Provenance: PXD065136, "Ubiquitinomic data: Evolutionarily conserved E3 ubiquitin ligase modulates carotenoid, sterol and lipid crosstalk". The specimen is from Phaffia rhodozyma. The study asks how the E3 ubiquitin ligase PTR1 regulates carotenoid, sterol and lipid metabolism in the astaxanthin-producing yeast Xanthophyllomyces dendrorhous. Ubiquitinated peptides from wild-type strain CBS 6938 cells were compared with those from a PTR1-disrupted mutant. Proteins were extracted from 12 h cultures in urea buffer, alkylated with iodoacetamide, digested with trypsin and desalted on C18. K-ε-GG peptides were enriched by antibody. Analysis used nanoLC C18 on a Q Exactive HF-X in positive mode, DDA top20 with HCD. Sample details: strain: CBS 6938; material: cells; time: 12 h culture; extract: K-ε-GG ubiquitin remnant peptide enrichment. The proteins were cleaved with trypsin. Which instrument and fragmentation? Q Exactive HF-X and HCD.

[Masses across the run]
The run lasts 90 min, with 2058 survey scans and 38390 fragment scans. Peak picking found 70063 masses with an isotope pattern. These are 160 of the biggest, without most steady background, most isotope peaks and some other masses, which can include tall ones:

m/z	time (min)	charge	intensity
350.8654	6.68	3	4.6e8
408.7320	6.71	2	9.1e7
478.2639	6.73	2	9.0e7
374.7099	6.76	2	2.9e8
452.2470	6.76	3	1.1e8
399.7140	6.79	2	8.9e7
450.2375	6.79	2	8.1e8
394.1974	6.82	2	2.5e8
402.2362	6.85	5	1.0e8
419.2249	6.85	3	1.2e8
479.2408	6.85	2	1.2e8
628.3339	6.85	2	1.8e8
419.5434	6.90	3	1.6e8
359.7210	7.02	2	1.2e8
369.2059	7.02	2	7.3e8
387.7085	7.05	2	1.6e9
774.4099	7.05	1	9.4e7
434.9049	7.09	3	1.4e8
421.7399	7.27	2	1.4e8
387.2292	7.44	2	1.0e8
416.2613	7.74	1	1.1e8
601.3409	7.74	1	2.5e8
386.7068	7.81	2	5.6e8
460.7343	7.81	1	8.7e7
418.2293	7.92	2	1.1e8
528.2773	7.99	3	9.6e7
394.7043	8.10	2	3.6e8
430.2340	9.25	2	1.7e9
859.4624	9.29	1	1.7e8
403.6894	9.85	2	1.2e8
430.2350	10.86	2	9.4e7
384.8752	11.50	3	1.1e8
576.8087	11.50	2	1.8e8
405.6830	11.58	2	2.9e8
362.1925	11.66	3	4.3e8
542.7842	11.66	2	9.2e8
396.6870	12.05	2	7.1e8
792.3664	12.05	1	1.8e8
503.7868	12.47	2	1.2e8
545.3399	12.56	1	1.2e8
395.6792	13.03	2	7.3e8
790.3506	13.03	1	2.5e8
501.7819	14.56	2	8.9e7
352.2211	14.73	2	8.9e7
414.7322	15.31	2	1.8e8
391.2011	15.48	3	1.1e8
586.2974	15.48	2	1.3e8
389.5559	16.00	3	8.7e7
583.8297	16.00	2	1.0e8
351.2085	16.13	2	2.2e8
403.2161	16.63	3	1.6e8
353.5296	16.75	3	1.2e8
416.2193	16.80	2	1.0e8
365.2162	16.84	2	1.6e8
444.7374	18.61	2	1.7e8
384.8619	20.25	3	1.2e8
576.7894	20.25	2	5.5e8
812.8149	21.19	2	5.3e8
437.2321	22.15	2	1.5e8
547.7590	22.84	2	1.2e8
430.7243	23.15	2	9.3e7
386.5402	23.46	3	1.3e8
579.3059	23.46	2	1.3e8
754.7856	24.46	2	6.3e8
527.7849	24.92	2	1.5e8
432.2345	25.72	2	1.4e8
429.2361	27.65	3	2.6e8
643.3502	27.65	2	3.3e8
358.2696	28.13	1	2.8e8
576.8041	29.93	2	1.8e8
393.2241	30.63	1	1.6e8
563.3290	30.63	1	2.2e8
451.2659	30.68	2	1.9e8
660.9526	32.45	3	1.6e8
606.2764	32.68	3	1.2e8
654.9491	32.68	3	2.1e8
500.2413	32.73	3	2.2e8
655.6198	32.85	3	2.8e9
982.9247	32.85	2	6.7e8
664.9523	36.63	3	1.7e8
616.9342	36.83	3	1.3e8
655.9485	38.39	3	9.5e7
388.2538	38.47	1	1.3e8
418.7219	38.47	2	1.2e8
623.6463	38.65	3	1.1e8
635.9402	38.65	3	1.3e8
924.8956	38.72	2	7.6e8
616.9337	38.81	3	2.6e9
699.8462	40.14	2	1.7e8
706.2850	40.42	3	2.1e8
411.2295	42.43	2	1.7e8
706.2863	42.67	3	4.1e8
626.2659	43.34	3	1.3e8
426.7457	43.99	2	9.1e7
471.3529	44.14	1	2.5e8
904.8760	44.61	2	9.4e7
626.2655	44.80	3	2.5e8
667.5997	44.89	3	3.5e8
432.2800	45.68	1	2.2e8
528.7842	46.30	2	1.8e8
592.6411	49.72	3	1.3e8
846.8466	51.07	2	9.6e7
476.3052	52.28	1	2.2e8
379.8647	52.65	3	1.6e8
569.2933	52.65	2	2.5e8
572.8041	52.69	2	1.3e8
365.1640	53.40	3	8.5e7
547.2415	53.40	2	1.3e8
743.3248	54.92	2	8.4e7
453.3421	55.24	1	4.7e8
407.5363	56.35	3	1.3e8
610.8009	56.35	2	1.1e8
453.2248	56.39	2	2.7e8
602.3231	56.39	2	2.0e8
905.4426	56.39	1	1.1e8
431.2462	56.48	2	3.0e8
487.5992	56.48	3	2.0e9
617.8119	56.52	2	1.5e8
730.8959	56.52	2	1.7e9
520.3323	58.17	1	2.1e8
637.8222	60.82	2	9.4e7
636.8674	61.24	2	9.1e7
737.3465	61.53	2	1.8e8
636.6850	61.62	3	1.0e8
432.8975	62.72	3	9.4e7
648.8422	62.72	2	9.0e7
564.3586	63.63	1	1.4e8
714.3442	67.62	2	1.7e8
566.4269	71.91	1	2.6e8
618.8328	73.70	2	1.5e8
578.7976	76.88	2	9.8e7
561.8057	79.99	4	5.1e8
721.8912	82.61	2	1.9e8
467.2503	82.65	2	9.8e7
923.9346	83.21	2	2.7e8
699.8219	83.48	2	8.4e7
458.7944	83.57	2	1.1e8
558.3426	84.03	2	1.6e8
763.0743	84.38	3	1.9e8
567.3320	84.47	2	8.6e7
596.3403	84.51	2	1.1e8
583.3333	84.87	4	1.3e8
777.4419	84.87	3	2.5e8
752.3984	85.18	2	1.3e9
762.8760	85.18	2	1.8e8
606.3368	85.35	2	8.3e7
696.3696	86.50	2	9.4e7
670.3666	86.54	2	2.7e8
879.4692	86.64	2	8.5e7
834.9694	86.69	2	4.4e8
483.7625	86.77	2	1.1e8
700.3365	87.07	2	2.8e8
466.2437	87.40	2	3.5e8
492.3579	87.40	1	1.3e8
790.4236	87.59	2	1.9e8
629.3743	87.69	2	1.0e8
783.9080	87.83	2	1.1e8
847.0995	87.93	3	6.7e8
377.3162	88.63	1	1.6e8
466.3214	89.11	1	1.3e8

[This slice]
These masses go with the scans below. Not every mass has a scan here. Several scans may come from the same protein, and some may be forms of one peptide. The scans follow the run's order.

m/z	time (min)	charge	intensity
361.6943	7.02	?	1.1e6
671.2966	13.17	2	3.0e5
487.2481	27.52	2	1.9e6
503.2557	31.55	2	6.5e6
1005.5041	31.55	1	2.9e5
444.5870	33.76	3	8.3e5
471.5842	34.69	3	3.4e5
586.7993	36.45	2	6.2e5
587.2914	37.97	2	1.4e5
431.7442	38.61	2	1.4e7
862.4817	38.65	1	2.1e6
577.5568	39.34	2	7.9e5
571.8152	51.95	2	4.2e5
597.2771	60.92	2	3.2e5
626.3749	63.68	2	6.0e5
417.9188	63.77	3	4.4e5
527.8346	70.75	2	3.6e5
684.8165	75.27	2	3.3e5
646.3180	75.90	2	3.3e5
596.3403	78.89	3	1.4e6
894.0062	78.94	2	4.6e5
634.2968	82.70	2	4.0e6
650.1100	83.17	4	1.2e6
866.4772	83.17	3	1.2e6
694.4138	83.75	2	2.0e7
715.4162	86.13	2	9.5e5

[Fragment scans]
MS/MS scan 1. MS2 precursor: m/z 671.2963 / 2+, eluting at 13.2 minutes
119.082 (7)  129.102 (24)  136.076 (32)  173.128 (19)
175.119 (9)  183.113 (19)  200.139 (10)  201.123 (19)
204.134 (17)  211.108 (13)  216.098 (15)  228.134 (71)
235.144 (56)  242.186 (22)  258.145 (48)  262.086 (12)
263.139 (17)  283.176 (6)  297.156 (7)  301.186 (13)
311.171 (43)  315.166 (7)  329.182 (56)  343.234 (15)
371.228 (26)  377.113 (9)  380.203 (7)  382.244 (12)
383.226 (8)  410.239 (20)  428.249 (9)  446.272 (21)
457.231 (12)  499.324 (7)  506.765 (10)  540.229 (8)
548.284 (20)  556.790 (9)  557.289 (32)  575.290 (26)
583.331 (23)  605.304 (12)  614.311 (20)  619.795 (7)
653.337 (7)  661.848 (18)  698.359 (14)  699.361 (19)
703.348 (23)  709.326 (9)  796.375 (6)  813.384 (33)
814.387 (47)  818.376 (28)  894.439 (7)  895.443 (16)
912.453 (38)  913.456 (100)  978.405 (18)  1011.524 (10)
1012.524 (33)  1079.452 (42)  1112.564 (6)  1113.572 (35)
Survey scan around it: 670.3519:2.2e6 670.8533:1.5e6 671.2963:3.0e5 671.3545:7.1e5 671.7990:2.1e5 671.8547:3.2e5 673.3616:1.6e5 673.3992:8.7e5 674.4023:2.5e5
Labelled peaks: y1 175.12, y6 575.29, y7 703.35, y8 818.38, y9 978.41, y10 1079.45, y10^2 540.23, b2 263.14, a2 235.14, int TC(cam)D 377.11, imm. Y 136.08
Proposed peptide: YVTC(cam)DQGGSQAR (firm)
Protein: Protein transport protein SEC23 (A0A0F7SNX4, Phaffia rhodozyma)

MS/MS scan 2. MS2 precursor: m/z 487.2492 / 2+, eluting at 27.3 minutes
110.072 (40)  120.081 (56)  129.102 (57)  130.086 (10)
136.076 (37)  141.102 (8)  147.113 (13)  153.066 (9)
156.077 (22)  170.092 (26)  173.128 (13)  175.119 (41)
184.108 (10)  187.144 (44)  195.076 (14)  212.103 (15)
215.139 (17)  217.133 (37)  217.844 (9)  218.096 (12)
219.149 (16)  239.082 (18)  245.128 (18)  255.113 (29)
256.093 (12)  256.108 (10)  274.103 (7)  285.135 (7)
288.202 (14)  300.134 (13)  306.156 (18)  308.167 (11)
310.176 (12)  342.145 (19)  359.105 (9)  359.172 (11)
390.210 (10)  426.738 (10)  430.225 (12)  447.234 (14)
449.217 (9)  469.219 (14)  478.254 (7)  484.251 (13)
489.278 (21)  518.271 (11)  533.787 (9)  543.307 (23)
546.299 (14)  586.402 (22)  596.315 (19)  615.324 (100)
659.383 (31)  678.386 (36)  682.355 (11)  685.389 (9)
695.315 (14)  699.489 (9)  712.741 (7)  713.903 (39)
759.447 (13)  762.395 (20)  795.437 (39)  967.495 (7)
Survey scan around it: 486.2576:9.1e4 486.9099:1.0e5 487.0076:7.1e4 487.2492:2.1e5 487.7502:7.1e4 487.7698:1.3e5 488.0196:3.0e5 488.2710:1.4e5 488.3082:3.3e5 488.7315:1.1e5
Labelled peaks: y1 147.11, y2 310.18, y3 447.23, y4 518.27, y5 615.32, y5^2 308.17, y6 762.40, y7^2 430.23, b2 212.10, b3 359.17, y1-H2O 129.10, y1-NH3 130.09, b2-NH3 195.08, b3-NH3 342.15, a2 184.11, int PAH 306.16, int PAHY 469.22, imm. H 110.07, imm. F 120.08, imm. Y 136.08
Proposed peptide: NPFPAHYK (firm)
Protein: Protein transport protein SEC23 (A0A0F7SNX4, Phaffia rhodozyma)

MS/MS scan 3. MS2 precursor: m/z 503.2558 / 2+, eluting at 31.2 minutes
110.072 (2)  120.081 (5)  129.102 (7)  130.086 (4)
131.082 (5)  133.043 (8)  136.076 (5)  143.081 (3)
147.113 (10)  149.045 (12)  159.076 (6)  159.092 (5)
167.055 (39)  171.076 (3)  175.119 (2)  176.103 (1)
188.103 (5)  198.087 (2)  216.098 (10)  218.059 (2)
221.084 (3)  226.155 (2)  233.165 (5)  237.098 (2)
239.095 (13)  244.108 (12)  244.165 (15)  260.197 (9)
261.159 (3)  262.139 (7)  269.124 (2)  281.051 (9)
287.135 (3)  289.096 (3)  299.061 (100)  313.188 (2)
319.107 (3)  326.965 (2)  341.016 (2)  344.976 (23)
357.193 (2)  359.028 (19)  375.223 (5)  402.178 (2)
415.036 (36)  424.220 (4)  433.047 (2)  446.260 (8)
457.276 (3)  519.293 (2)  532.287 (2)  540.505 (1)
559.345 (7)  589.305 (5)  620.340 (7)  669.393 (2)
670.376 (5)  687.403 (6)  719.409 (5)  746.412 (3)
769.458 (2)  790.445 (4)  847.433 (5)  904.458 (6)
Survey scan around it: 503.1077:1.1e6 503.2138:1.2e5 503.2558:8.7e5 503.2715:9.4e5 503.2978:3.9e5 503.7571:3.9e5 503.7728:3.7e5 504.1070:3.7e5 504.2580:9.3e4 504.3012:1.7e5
Labelled peaks: y1 147.11, y2 262.14, y3 375.22, y4 446.26, y5 559.35, y6 687.40, y7 847.43, y7^2 424.22, y8 904.46, b2 159.08, b3 319.11, y1-H2O 129.10, y1-NH3 130.09, y6-H2O 669.39, y6-NH3 670.38, a2 131.08, imm. C(cam) 133.04
Proposed peptide: TGC(cam)QLALDK (firm)
Protein: T-complex protein 1 subunit eta (A0A0F7STN2, Phaffia rhodozyma)
Likely also present: NTAVYGGVPK, 2+, precursor 503.27. Ions: b2 216.10, y2 244.17, b3 287.14, y5 457.28, y6 620.34, y7 719.41, y8 790.45

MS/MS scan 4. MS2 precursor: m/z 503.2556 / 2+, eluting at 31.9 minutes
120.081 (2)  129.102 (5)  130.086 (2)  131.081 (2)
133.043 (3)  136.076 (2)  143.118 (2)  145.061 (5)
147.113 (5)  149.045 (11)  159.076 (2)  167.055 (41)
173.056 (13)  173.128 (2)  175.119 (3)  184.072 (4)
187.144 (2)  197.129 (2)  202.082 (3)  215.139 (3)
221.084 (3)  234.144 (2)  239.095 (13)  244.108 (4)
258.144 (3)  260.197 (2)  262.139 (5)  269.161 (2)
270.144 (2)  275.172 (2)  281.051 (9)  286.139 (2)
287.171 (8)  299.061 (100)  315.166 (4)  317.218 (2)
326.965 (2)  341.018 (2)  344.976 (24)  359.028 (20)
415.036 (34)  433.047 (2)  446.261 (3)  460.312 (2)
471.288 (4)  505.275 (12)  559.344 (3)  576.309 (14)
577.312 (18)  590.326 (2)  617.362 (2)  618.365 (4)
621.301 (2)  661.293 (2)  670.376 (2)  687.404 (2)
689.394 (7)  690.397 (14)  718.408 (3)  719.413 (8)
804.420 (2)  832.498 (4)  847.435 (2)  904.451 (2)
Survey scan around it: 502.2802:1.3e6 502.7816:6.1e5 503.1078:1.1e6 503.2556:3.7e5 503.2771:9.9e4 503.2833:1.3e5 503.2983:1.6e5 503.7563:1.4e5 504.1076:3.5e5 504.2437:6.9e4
Same precursor as scan 3. The peaks in common include that scan's b2, y1, y2, y4, y5, y6, y7 and y8.
Labelled peaks: y1 147.11, y2 262.14, y4 446.26, y5 559.34, y6 687.40, y7 847.44, y8 904.45, b2 159.08, y1-H2O 129.10, y1-NH3 130.09, y6-NH3 670.38, a2 131.08, imm. C(cam) 133.04
Proposed peptide: TGC(cam)QLALDK (good)
Protein: T-complex protein 1 subunit eta (A0A0F7STN2, Phaffia rhodozyma)

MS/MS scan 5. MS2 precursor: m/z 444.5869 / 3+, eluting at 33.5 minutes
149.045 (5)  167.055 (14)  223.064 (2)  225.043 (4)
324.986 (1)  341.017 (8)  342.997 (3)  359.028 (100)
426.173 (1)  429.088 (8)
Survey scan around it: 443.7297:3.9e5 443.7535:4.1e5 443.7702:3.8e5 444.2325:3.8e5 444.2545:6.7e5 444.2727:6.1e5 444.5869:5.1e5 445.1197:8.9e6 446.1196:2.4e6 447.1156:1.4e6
Labelled peaks: -
Proposed peptide: LIHSQKPFFSK (tentative)
Protein: T-complex protein 1 subunit eta (A0A0F7STN2, Phaffia rhodozyma), if the peptide is right

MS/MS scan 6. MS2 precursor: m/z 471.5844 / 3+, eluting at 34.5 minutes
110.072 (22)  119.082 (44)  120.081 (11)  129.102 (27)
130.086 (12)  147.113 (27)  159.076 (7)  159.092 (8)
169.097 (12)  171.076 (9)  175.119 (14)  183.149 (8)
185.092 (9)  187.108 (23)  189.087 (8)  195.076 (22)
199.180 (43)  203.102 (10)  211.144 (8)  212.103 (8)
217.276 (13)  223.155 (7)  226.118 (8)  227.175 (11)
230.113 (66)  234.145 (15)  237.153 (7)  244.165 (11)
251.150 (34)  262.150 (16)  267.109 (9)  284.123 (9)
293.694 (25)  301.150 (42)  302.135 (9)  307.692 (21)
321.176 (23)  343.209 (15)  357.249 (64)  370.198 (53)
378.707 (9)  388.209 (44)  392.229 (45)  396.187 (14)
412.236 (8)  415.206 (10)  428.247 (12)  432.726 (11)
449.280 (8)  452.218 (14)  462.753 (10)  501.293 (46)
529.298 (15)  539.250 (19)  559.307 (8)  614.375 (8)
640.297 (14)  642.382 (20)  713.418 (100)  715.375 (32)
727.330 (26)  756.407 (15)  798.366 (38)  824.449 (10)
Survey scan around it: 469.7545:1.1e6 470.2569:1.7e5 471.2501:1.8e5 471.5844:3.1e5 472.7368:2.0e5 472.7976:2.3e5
Labelled peaks: y1 147.11, y2 234.15, y3 321.18, y4 452.22, y5 539.25, y6 640.30, y7 727.33, y8 798.37, b2 251.15, b3 388.21, b4 501.29, b5 614.38, b5^2 307.69, b6^2 343.21, y1-H2O 129.10, y1-NH3 130.09, b3-H2O 370.20, b8-H2O^2 428.25, a2 223.16, imm. H 110.07
Proposed peptide: HLHLLASTSMSSK picked at isotope +1 (firm)
Protein: T-complex protein 1 subunit eta (A0A0F7STN2, Phaffia rhodozyma)

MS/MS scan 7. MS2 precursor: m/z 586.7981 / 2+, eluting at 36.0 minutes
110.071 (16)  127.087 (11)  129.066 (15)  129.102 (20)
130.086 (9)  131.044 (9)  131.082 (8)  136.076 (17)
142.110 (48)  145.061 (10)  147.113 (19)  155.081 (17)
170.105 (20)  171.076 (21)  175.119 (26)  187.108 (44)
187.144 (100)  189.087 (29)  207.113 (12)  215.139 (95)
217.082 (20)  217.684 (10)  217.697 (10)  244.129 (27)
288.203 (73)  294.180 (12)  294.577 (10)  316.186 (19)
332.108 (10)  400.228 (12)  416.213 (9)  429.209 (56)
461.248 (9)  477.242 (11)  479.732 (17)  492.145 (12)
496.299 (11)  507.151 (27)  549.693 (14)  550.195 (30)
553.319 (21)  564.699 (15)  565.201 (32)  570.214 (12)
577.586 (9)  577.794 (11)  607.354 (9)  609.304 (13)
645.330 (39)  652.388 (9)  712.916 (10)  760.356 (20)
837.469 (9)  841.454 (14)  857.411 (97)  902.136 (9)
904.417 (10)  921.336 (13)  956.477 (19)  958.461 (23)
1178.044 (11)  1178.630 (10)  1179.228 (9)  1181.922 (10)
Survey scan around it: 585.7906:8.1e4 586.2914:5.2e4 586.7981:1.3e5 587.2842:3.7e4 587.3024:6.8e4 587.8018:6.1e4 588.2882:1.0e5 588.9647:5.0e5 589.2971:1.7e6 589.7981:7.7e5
Labelled peaks: y1 175.12, y2 288.20, y6 645.33, y7 760.36, y8 857.41, y8^2 429.21, y9 958.46, y9^2 479.73, b2 215.14, b3 316.19, a2 187.14, parent-H2O^2 577.79, int PDANGD 570.21
Proposed peptide: TLTPDANGDLR (firm)
Protein: Protein transport protein SEC23 (A0A0F7SNX4, Phaffia rhodozyma)

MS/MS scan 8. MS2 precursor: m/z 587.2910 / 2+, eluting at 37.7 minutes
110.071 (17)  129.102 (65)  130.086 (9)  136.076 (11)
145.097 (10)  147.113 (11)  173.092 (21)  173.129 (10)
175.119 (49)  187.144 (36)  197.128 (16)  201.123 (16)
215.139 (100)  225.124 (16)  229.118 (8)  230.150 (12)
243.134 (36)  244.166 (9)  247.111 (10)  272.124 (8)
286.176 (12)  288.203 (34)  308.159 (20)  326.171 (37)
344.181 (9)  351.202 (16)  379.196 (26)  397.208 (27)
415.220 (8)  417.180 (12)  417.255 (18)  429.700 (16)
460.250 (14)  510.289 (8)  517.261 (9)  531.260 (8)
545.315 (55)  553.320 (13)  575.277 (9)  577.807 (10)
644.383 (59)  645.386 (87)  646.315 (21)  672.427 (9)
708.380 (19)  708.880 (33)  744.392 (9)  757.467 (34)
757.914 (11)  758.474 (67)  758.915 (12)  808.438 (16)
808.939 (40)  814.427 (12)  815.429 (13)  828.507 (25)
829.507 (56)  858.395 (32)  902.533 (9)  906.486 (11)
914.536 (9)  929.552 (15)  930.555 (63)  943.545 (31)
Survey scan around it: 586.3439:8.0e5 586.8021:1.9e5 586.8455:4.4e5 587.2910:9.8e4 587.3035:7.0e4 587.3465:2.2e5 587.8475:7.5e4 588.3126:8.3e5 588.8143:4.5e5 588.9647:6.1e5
Relative to scan 7, this peptide measures about 0.99 Da heavier. The peaks in common include scan 7's b2, y1 and y2. Shifted by that mass, divided by the ion's charge: that scan's y6 to 646.32, y8 to 858.40, y8^2 to 429.70.
Labelled peaks: y1 175.12, y2 288.20, y4 460.25, y5 575.28, y6 646.32, y8 858.40, y8^2 429.70, b2 215.14, b2-H2O 197.13, a2 187.14
Proposed peptide: TLTPDAN(deam)GDLR (firm)
Protein: Protein transport protein SEC23 (A0A0F7SNX4, Phaffia rhodozyma)

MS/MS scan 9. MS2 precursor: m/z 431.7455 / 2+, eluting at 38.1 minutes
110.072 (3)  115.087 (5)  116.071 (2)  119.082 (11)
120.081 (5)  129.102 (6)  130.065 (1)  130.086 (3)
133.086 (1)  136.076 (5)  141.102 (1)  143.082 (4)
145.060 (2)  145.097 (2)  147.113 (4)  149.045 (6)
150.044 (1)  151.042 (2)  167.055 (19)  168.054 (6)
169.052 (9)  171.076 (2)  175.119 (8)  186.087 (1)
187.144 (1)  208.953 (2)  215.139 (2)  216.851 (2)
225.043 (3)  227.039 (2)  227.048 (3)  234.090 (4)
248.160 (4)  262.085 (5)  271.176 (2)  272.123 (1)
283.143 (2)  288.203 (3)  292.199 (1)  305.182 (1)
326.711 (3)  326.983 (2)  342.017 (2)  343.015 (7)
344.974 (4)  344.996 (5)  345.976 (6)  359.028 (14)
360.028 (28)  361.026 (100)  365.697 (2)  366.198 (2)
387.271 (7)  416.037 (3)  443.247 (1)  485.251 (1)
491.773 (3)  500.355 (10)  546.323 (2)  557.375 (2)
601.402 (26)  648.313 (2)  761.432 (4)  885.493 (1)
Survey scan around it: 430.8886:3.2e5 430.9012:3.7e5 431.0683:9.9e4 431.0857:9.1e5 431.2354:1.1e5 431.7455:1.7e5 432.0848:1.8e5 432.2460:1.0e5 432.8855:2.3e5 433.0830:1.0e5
Labelled peaks: y1 175.12, y2 288.20, y3 387.27, y4 500.36, y5 601.40, y6 761.43, b2 262.09, y2-NH3 271.18, y5-H2O^2 292.20, a2 234.09
Proposed peptide: TC(cam)TLVLR (firm)
Protein: T-complex protein 1 subunit eta (A0A0F7STN2, Phaffia rhodozyma)

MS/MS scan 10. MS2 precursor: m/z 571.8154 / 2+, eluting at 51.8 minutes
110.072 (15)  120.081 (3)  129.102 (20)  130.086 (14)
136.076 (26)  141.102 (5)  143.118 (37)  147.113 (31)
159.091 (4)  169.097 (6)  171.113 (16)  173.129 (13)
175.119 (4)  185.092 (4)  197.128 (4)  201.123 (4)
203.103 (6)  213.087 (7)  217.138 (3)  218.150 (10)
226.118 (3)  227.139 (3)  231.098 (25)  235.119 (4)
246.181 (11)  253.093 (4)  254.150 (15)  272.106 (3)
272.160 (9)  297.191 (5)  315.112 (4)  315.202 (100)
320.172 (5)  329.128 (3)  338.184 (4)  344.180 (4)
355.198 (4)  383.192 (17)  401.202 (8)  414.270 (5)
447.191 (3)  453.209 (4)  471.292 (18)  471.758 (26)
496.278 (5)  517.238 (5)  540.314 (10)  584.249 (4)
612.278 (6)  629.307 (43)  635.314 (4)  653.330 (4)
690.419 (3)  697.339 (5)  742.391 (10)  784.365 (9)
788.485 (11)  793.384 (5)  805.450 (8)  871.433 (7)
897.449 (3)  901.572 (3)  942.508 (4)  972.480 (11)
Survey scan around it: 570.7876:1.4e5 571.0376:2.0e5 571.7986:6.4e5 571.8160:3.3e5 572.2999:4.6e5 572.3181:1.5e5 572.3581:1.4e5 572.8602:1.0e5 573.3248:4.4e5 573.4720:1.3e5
Labelled peaks: y1 147.11, y2 246.18, y6 690.42, y7 805.45, y8 942.51, y8^2 471.76, b2 201.12, b3 338.18, b4 453.21, b6 653.33, b7 784.37, b8 897.45, y1-H2O 129.10, y1-NH3 130.09, b3-H2O 320.17, b6-H2O 635.31, a2 173.13, int DSIM 447.19, imm. H 110.07
Proposed peptide: SLHDSIMIVK (firm)
Protein: T-complex protein 1 subunit eta (A0A0F7STN2, Phaffia rhodozyma)
Likely also present: GLTELC(cam)GVPAK, 2+, precursor 572.81. Ions: b2 171.11, y2 218.15, b3 272.16, y3 315.20, b4 401.20, y4 414.27, y5 471.29

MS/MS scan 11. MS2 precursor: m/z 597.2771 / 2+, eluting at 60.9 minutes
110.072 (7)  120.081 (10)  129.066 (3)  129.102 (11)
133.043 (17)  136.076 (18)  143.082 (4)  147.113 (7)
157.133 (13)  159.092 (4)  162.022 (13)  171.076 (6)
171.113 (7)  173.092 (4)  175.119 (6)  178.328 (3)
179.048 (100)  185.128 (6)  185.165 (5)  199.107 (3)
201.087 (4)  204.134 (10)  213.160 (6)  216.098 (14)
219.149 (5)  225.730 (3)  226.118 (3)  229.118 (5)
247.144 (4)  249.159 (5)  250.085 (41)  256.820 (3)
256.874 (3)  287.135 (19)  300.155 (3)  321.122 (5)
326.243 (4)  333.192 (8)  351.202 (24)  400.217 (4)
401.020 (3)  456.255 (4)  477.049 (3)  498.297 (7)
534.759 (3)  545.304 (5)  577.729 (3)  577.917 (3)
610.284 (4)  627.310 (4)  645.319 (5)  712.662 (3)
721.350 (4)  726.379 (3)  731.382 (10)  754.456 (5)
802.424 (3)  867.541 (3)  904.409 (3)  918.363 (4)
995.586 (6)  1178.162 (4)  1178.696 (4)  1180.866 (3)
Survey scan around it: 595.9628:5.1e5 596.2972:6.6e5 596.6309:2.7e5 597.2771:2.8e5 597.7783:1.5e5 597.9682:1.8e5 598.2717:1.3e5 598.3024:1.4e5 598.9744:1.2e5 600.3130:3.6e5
Labelled peaks: y1 179.05, y2 250.09, y3 321.12, b2 216.10, b3 287.14, b4 400.22, b7 645.32, b7-H2O 627.31, b8-H2O 726.38, int AVE 300.16, imm. C(cam) 133.04
Proposed peptide: TNALSSAVEAAC(cam) (firm)
Protein: T-complex protein 1 subunit eta (A0A0F7STN2, Phaffia rhodozyma)

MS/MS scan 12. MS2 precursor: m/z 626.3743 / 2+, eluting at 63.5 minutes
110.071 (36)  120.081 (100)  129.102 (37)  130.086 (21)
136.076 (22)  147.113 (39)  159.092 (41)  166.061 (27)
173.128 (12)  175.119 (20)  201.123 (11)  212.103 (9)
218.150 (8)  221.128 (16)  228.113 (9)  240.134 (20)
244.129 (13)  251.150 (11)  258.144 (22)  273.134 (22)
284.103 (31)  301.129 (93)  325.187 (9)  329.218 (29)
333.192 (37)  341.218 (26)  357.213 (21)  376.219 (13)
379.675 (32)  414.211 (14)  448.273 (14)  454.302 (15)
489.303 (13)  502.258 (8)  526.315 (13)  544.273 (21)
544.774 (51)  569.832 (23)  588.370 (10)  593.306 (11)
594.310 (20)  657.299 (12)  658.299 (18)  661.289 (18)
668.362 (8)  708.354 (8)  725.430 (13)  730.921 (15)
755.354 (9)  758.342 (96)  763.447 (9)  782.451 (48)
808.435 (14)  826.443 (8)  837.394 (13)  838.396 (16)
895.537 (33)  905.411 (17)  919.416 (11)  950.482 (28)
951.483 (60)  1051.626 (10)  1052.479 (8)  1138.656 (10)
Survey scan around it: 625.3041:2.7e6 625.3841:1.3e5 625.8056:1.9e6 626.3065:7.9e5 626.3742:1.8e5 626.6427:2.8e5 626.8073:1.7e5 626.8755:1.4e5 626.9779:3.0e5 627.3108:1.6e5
Labelled peaks: y1 147.11, y2 218.15, y4 376.22, y5 489.30, y6 588.37, y7 725.43, y8 782.45, y9 895.54, y9^2 448.27, y11 1051.63, y11^2 526.32, y12 1138.66, y12^2 569.83, b2 201.12, b3 258.14, b4 357.21, b8 763.45, y1-H2O 129.10, y1-NH3 130.09, b3-H2O 240.13, a2 173.13, a4 329.22, int SGV 244.13, imm. H 110.07
Proposed peptide: ISGVIGHVISAAK (firm)
Protein: Protein transport protein SEC23 (A0A0F7SNX4, Phaffia rhodozyma)

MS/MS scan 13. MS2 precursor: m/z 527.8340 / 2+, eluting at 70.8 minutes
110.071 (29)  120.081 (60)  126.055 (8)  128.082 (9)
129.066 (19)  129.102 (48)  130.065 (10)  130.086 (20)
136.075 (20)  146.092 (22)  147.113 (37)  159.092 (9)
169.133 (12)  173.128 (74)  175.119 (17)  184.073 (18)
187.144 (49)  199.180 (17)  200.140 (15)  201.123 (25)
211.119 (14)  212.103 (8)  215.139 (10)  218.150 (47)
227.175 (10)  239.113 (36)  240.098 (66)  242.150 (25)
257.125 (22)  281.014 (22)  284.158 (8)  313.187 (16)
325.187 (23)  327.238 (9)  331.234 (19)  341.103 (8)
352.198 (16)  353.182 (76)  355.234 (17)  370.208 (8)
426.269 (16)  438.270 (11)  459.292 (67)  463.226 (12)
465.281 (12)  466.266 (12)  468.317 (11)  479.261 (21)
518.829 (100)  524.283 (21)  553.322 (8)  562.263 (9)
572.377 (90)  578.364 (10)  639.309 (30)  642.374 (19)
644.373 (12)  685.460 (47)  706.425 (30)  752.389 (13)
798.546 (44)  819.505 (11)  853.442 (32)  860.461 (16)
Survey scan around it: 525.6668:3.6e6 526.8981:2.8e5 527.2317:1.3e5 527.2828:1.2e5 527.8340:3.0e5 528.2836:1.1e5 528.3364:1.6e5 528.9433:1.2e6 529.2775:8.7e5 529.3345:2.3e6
Labelled peaks: y1 147.11, y2 218.15, y3 331.23, y5 459.29, y6 572.38, y7 685.46, y8 798.55, b2 257.13, b3 370.21, y1-H2O 129.10, y1-NH3 130.09, y2-H2O 200.14, y2-NH3 201.12, b2-H2O 239.11, b2-NH3 240.10, b3-H2O 352.20, b3-NH3 353.18, b4-H2O 465.28, b4-NH3 466.27, b5-H2O 578.36, b7-H2O 706.43, b8-H2O 819.51, parent-H2O^2 518.83, int GA 129.07, int LI-CO 199.18, int LI 227.18, int QL 242.15, int GALA 313.19, int QLI 355.23, int QLII 468.32
Proposed peptide: QQLIIGALAK (firm)
Protein: T-complex protein 1 subunit eta (A0A0F7STN2, Phaffia rhodozyma)

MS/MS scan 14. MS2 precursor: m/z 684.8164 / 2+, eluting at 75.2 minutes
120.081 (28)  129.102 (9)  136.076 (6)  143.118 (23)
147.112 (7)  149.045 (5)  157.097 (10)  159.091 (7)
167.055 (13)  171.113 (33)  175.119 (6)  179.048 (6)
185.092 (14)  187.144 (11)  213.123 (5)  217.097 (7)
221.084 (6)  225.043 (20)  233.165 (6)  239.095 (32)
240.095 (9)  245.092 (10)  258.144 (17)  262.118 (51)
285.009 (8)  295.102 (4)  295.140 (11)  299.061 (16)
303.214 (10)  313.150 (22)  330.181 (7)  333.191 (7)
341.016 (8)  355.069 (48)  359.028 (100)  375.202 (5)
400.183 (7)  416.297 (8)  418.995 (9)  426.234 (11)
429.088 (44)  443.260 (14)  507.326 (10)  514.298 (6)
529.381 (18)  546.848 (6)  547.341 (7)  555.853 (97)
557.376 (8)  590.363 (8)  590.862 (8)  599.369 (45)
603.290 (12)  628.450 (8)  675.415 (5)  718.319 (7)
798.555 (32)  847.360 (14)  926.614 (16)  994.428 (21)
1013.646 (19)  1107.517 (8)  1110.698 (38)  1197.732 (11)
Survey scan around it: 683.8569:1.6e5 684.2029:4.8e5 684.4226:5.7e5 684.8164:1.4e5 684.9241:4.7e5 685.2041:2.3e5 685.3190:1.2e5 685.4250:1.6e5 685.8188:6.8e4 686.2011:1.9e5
Labelled peaks: y1 147.11, y4 443.26, y5 603.29, y6 718.32, y7 847.36, y8 994.43, y9 1107.52, b2 262.12, b3 375.20, y1-H2O 129.10, y4-NH3 426.23, b2-NH3 245.09, imm. F 120.08
Proposed peptide: FNIFEDC(cam)PQAK (firm)
Protein: T-complex protein 1 subunit eta (A0A0F7STN2, Phaffia rhodozyma)

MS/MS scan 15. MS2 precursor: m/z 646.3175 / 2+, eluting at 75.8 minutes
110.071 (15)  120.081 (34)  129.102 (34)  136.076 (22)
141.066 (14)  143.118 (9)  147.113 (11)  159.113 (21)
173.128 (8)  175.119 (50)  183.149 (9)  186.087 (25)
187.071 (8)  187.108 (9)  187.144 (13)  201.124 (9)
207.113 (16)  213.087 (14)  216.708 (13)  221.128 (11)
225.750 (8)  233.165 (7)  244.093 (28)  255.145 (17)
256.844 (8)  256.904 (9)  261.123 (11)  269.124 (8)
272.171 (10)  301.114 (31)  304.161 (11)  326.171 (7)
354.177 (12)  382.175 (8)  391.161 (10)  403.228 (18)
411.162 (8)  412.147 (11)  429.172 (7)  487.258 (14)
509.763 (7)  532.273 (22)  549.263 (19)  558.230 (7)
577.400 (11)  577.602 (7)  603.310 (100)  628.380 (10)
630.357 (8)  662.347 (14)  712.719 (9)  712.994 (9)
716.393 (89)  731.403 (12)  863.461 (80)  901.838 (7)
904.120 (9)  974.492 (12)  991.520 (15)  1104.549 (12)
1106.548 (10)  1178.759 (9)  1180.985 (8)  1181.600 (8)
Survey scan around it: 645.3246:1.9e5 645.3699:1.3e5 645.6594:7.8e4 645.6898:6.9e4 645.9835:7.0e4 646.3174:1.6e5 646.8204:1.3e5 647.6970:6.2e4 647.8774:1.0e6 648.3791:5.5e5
Labelled peaks: y1 175.12, y2 304.16, y3 403.23, y4 532.27, y5 603.31, y6 716.39, y7 863.46, y8 991.52, y9 1106.55, b3 186.09, b4 301.11, b5 429.17, y8-NH3 974.49, y8-H2O^2 487.26, b5-H2O 411.16, b5-NH3 412.15, b6-H2O 558.23, int AD 187.07, int DQ 244.09, int DQF 391.16, imm. F 120.08
Proposed peptide: GGADQFIAEVER (firm)
Protein: T-complex protein 1 subunit eta (A0A0F7STN2, Phaffia rhodozyma)

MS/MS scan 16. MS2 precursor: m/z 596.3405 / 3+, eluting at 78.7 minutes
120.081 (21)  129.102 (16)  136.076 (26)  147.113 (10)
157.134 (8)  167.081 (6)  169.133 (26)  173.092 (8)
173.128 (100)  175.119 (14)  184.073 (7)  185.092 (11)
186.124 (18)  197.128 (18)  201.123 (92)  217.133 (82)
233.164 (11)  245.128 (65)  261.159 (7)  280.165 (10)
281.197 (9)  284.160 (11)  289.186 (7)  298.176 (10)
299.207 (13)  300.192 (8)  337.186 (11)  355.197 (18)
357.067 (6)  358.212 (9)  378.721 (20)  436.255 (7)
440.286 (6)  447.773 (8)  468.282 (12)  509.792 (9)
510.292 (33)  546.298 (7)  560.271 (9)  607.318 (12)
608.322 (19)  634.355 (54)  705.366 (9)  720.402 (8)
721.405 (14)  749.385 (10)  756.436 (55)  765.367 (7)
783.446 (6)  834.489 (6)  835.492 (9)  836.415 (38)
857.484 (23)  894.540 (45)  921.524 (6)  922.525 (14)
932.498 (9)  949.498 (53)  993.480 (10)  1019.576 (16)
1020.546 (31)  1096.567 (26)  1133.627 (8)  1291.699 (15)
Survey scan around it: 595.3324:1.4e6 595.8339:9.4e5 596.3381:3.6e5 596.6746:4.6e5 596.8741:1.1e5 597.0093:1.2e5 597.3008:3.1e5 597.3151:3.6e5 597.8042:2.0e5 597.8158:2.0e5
Labelled peaks: y1 175.12, y3 546.30, y5 756.44, y5^2 378.72, y6 857.48, y7 1020.55, y8 1133.63, y10 1291.70, b2 201.12, b3 300.19, a2 173.13, int PVS 284.16, int PVSA 355.20, int PVSAL 468.28, imm. Y 136.08
Proposed peptide: TVVPVSALYTPLK(gg)ER (firm)
Protein: Protein transport protein SEC23 (A0A0F7SNX4, Phaffia rhodozyma)

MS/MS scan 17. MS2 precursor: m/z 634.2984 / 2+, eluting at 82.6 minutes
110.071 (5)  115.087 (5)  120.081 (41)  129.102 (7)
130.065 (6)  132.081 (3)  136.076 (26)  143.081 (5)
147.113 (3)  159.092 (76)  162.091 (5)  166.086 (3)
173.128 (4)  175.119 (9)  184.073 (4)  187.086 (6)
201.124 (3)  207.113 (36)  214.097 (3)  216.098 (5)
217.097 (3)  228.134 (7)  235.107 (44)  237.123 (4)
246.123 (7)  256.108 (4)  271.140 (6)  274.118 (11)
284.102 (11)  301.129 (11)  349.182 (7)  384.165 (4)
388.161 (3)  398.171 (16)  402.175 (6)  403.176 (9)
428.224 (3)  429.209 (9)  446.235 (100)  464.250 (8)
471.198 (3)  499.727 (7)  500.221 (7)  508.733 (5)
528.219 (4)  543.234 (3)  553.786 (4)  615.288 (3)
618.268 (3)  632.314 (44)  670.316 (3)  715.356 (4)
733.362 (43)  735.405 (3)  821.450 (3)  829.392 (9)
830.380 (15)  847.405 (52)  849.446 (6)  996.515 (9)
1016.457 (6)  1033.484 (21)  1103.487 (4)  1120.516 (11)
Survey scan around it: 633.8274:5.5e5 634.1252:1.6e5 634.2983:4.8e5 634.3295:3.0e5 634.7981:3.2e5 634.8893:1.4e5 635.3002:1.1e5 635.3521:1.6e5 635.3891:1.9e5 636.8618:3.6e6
Labelled peaks: y1 175.12, y3 349.18, y4 446.24, y5 632.31, y6 733.36, y7 847.41, y8 1033.48, y9 1120.52, b2 235.11, y4-H2O 428.22, y4-NH3 429.21, y5-NH3 615.29, y6-H2O 715.36, y7-H2O 829.39, y7-NH3 830.38, y8-NH3 1016.46, y8-NH3^2 508.73, y9-NH3 1103.49, b2-H2O 217.10, b3-H2O 403.18, b5-H2O 618.27, a2 207.11, int NT 216.10, int SW-CO 246.12, int SW-H2O 256.11, int SW 274.12, int WN 301.13, int WNT-H2O 384.17, int SWN 388.16, int WNT 402.18, imm. F 120.08, imm. W 159.09
Proposed peptide: FSWNTWPSSR (firm)
Protein: Protein transport protein SEC23 (A0A0F7SNX4, Phaffia rhodozyma)

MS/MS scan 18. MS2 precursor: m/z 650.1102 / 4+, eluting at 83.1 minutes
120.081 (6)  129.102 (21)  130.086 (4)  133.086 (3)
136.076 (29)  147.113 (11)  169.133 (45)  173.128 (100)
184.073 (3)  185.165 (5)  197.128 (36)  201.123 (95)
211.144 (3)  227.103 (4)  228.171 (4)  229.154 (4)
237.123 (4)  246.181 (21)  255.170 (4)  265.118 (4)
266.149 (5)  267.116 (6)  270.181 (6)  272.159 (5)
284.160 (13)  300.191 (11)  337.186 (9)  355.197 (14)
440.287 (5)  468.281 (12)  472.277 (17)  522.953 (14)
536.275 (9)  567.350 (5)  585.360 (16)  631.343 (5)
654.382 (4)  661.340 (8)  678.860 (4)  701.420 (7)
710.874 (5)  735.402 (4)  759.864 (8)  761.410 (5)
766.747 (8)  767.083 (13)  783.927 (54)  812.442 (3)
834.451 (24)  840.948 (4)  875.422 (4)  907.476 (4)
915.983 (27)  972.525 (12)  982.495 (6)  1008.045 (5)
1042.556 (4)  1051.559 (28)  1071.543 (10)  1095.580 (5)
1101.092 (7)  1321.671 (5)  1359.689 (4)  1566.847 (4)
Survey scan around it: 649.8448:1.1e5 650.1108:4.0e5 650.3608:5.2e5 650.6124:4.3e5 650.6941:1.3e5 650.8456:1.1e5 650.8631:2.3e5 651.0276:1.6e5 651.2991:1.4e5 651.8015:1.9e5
Against scan 16, the neutral mass is about 810.41 Da heavier. Shared peaks include scan 16's b2 and b3. Shifted by that mass, divided by the ion's charge: that scan's y5 to 1566.85 (y12 here), y5^2 to 783.93 (y12^2 here).
Labelled peaks: y1 147.11, y2 246.18, y4 472.28, y5 585.36, y10^2 678.86, y11^2 735.40, y12 1566.85, y12^2 783.93, y12^3 522.95, y13^2 834.45, y14^2 915.98, y15^2 972.53, y16^2 1008.05, y17^2 1051.56, y18^2 1101.09, y19^3 766.75, b2 201.12, b3 300.19, b7 654.38, y1-H2O 129.10, y1-NH3 130.09, y2-H2O 228.17, y2-NH3 229.15, y5-H2O 567.35, y14-NH3^2 907.48, y17-H2O^2 1042.56, a2 173.13, int VP-CO 169.13, int VP 197.13, int PL 211.14, int PE 227.10, int YT-CO 237.12, int YT 265.12, int PVS-H2O 266.15, int SAL 272.16, int PVS 284.16, int PVSA 355.20, int PVSAL 468.28, int PVSALY 631.34, imm. Y 136.08, y19^3 isotope 767.08
Proposed peptide: TVVPVSALYTPLK(gg)EREDLPEVK (firm)
Protein: Protein transport protein SEC23 (A0A0F7SNX4, Phaffia rhodozyma)

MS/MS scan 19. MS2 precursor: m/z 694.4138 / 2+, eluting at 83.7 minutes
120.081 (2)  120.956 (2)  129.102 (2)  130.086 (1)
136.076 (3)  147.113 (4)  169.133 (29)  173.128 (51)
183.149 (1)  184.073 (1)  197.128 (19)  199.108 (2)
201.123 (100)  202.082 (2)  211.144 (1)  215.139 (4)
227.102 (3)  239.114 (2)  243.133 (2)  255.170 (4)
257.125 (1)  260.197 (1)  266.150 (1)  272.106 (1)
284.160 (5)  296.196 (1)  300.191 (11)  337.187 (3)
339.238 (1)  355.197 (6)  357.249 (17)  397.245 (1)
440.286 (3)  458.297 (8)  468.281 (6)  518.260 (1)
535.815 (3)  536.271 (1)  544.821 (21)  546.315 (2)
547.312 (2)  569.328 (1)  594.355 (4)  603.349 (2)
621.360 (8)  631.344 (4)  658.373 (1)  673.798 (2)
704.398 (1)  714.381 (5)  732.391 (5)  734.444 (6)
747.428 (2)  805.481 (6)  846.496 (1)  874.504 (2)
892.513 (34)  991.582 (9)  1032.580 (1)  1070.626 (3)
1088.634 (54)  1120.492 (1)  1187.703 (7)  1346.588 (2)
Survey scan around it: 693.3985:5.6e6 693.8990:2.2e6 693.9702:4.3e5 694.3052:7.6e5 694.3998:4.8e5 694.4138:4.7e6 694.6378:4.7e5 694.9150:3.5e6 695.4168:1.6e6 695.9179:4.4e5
Against scan 16, the neutral mass is about 399.19 Da lighter. The peaks in common include scan 16's b2 and b3. Shifted by that mass: that scan's y3 to 147.11 (y1 here), y5 to 357.25 (y3 here), y6 to 458.30 (y4 here), y7 to 621.36 (y5 here), y8 to 734.44 (y6 here).
Labelled peaks: y1 147.11, y2 260.20, y3 357.25, y4 458.30, y5 621.36, y6 734.44, y7 805.48, y8 892.51, y9 991.58, y10 1088.63, y10^2 544.82, y11 1187.70, y11^2 594.36, b2 201.12, b3 300.19, b4 397.25, y1-H2O 129.10, y1-NH3 130.09, y3-H2O 339.24, y4-H2O 440.29, y5-H2O 603.35, y8-H2O 874.50, y10-H2O 1070.63, y10-H2O^2 535.82, a2 173.13, int VP-CO 169.13, int PL-CO 183.15, int VP 197.13, int TP 199.11, int PL 211.14, int PVS-H2O 266.15, int PVS 284.16, int VVP 296.20, int PVSA 355.20, int PVSAL 468.28, int PVSALY 631.34, imm. Y 136.08
Proposed peptide: TVVPVSALYTPLK (firm)
Protein: Protein transport protein SEC23 (A0A0F7SNX4, Phaffia rhodozyma)

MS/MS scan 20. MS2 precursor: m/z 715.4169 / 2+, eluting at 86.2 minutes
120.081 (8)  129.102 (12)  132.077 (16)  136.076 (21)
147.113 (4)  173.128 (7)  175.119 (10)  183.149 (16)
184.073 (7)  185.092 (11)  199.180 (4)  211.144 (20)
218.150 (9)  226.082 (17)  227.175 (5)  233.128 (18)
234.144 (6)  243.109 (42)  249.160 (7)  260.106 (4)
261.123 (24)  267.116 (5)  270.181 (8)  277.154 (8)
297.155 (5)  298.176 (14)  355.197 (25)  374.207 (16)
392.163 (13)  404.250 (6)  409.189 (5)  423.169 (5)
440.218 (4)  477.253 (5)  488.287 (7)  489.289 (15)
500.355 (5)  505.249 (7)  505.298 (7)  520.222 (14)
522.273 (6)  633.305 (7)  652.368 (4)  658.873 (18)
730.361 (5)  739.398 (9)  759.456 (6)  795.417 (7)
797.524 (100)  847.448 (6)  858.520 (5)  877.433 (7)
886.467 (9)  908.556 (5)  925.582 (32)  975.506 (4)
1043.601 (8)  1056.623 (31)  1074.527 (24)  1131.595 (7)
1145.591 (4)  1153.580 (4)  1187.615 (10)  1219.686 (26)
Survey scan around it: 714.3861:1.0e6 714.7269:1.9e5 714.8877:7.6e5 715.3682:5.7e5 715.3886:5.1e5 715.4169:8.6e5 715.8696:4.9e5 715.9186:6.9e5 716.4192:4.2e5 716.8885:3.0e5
Labelled peaks: y1 175.12, y4 500.36, y7 797.52, y8 925.58, y9 1056.62, y10 1219.69, y11^2 658.87, b2 211.14, b3 374.21, b4 505.25, b5 633.31, b6 730.36, y8-NH3 908.56, a2 183.15, a4 477.25, int LL-CO 199.18, int LL 227.18, int PY-CO 233.13, int MQ 260.11, int PY 261.12, int PTV 298.18, int PYM 392.16, int YMQ 423.17, int PYMQ 520.22, imm. Y 136.08
Proposed peptide: LPYMQPTVVLLR (firm)
Protein: T-complex protein 1 subunit eta (A0A0F7STN2, Phaffia rhodozyma)

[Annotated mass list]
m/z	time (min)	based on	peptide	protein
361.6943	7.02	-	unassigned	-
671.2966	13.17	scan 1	YVTC(cam)DQGGSQAR	Protein transport protein SEC23 (A0A0F7SNX4)
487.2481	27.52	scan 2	NPFPAHYK	Protein transport protein SEC23 (A0A0F7SNX4)
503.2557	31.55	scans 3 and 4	TGC(cam)QLALDK	T-complex protein 1 subunit eta (A0A0F7STN2)
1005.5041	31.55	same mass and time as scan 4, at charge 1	TGC(cam)QLALDK	T-complex protein 1 subunit eta (A0A0F7STN2)
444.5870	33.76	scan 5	LIHSQKPFFSK (uncertain)	T-complex protein 1 subunit eta (A0A0F7STN2), if the peptide is right
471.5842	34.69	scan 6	HLHLLASTSMSSK picked at isotope +1	T-complex protein 1 subunit eta (A0A0F7STN2)
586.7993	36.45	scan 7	TLTPDANGDLR	Protein transport protein SEC23 (A0A0F7SNX4)
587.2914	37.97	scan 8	TLTPDAN(deam)GDLR	Protein transport protein SEC23 (A0A0F7SNX4)
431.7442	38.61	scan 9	TC(cam)TLVLR	T-complex protein 1 subunit eta (A0A0F7STN2)
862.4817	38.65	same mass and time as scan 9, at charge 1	TC(cam)TLVLR	T-complex protein 1 subunit eta (A0A0F7STN2)
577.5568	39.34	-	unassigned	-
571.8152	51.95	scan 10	SLHDSIMIVK	T-complex protein 1 subunit eta (A0A0F7STN2)
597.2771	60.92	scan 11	TNALSSAVEAAC(cam)	T-complex protein 1 subunit eta (A0A0F7STN2)
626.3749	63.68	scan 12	ISGVIGHVISAAK	Protein transport protein SEC23 (A0A0F7SNX4)
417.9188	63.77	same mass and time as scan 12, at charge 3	ISGVIGHVISAAK	Protein transport protein SEC23 (A0A0F7SNX4)
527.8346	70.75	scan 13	QQLIIGALAK	T-complex protein 1 subunit eta (A0A0F7STN2)
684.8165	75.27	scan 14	FNIFEDC(cam)PQAK	T-complex protein 1 subunit eta (A0A0F7STN2)
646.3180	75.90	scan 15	GGADQFIAEVER	T-complex protein 1 subunit eta (A0A0F7STN2)
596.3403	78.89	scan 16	TVVPVSALYTPLK(gg)ER	Protein transport protein SEC23 (A0A0F7SNX4)
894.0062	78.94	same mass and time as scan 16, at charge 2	TVVPVSALYTPLK(gg)ER	Protein transport protein SEC23 (A0A0F7SNX4)
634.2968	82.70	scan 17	FSWNTWPSSR	Protein transport protein SEC23 (A0A0F7SNX4)
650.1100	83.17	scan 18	TVVPVSALYTPLK(gg)EREDLPEVK	Protein transport protein SEC23 (A0A0F7SNX4)
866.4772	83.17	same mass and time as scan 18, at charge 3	TVVPVSALYTPLK(gg)EREDLPEVK	Protein transport protein SEC23 (A0A0F7SNX4)
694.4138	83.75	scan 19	TVVPVSALYTPLK	Protein transport protein SEC23 (A0A0F7SNX4)
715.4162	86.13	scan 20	LPYMQPTVVLLR	T-complex protein 1 subunit eta (A0A0F7STN2)

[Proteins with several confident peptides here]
- Scans 1, 2, 7, 8, 12, 16, 17, 18 and 19: 8 peptides of Protein transport protein SEC23 (A0A0F7SNX4, Phaffia rhodozyma). These scans cover residues 14-23, 29-50, 85-92, 385-395, 412-424 and 698-709 of its 762 residues.
- Scans 3, 4, 6, 9, 10, 11, 13, 14, 15 and 20: 9 peptides of T-complex protein 1 subunit eta (A0A0F7STN2, Phaffia rhodozyma). These scans cover residues 7-18, 135-143, 162-174, 367-406, 440-449 and 509-520 of its 561 residues. Scan 5 may belong here too.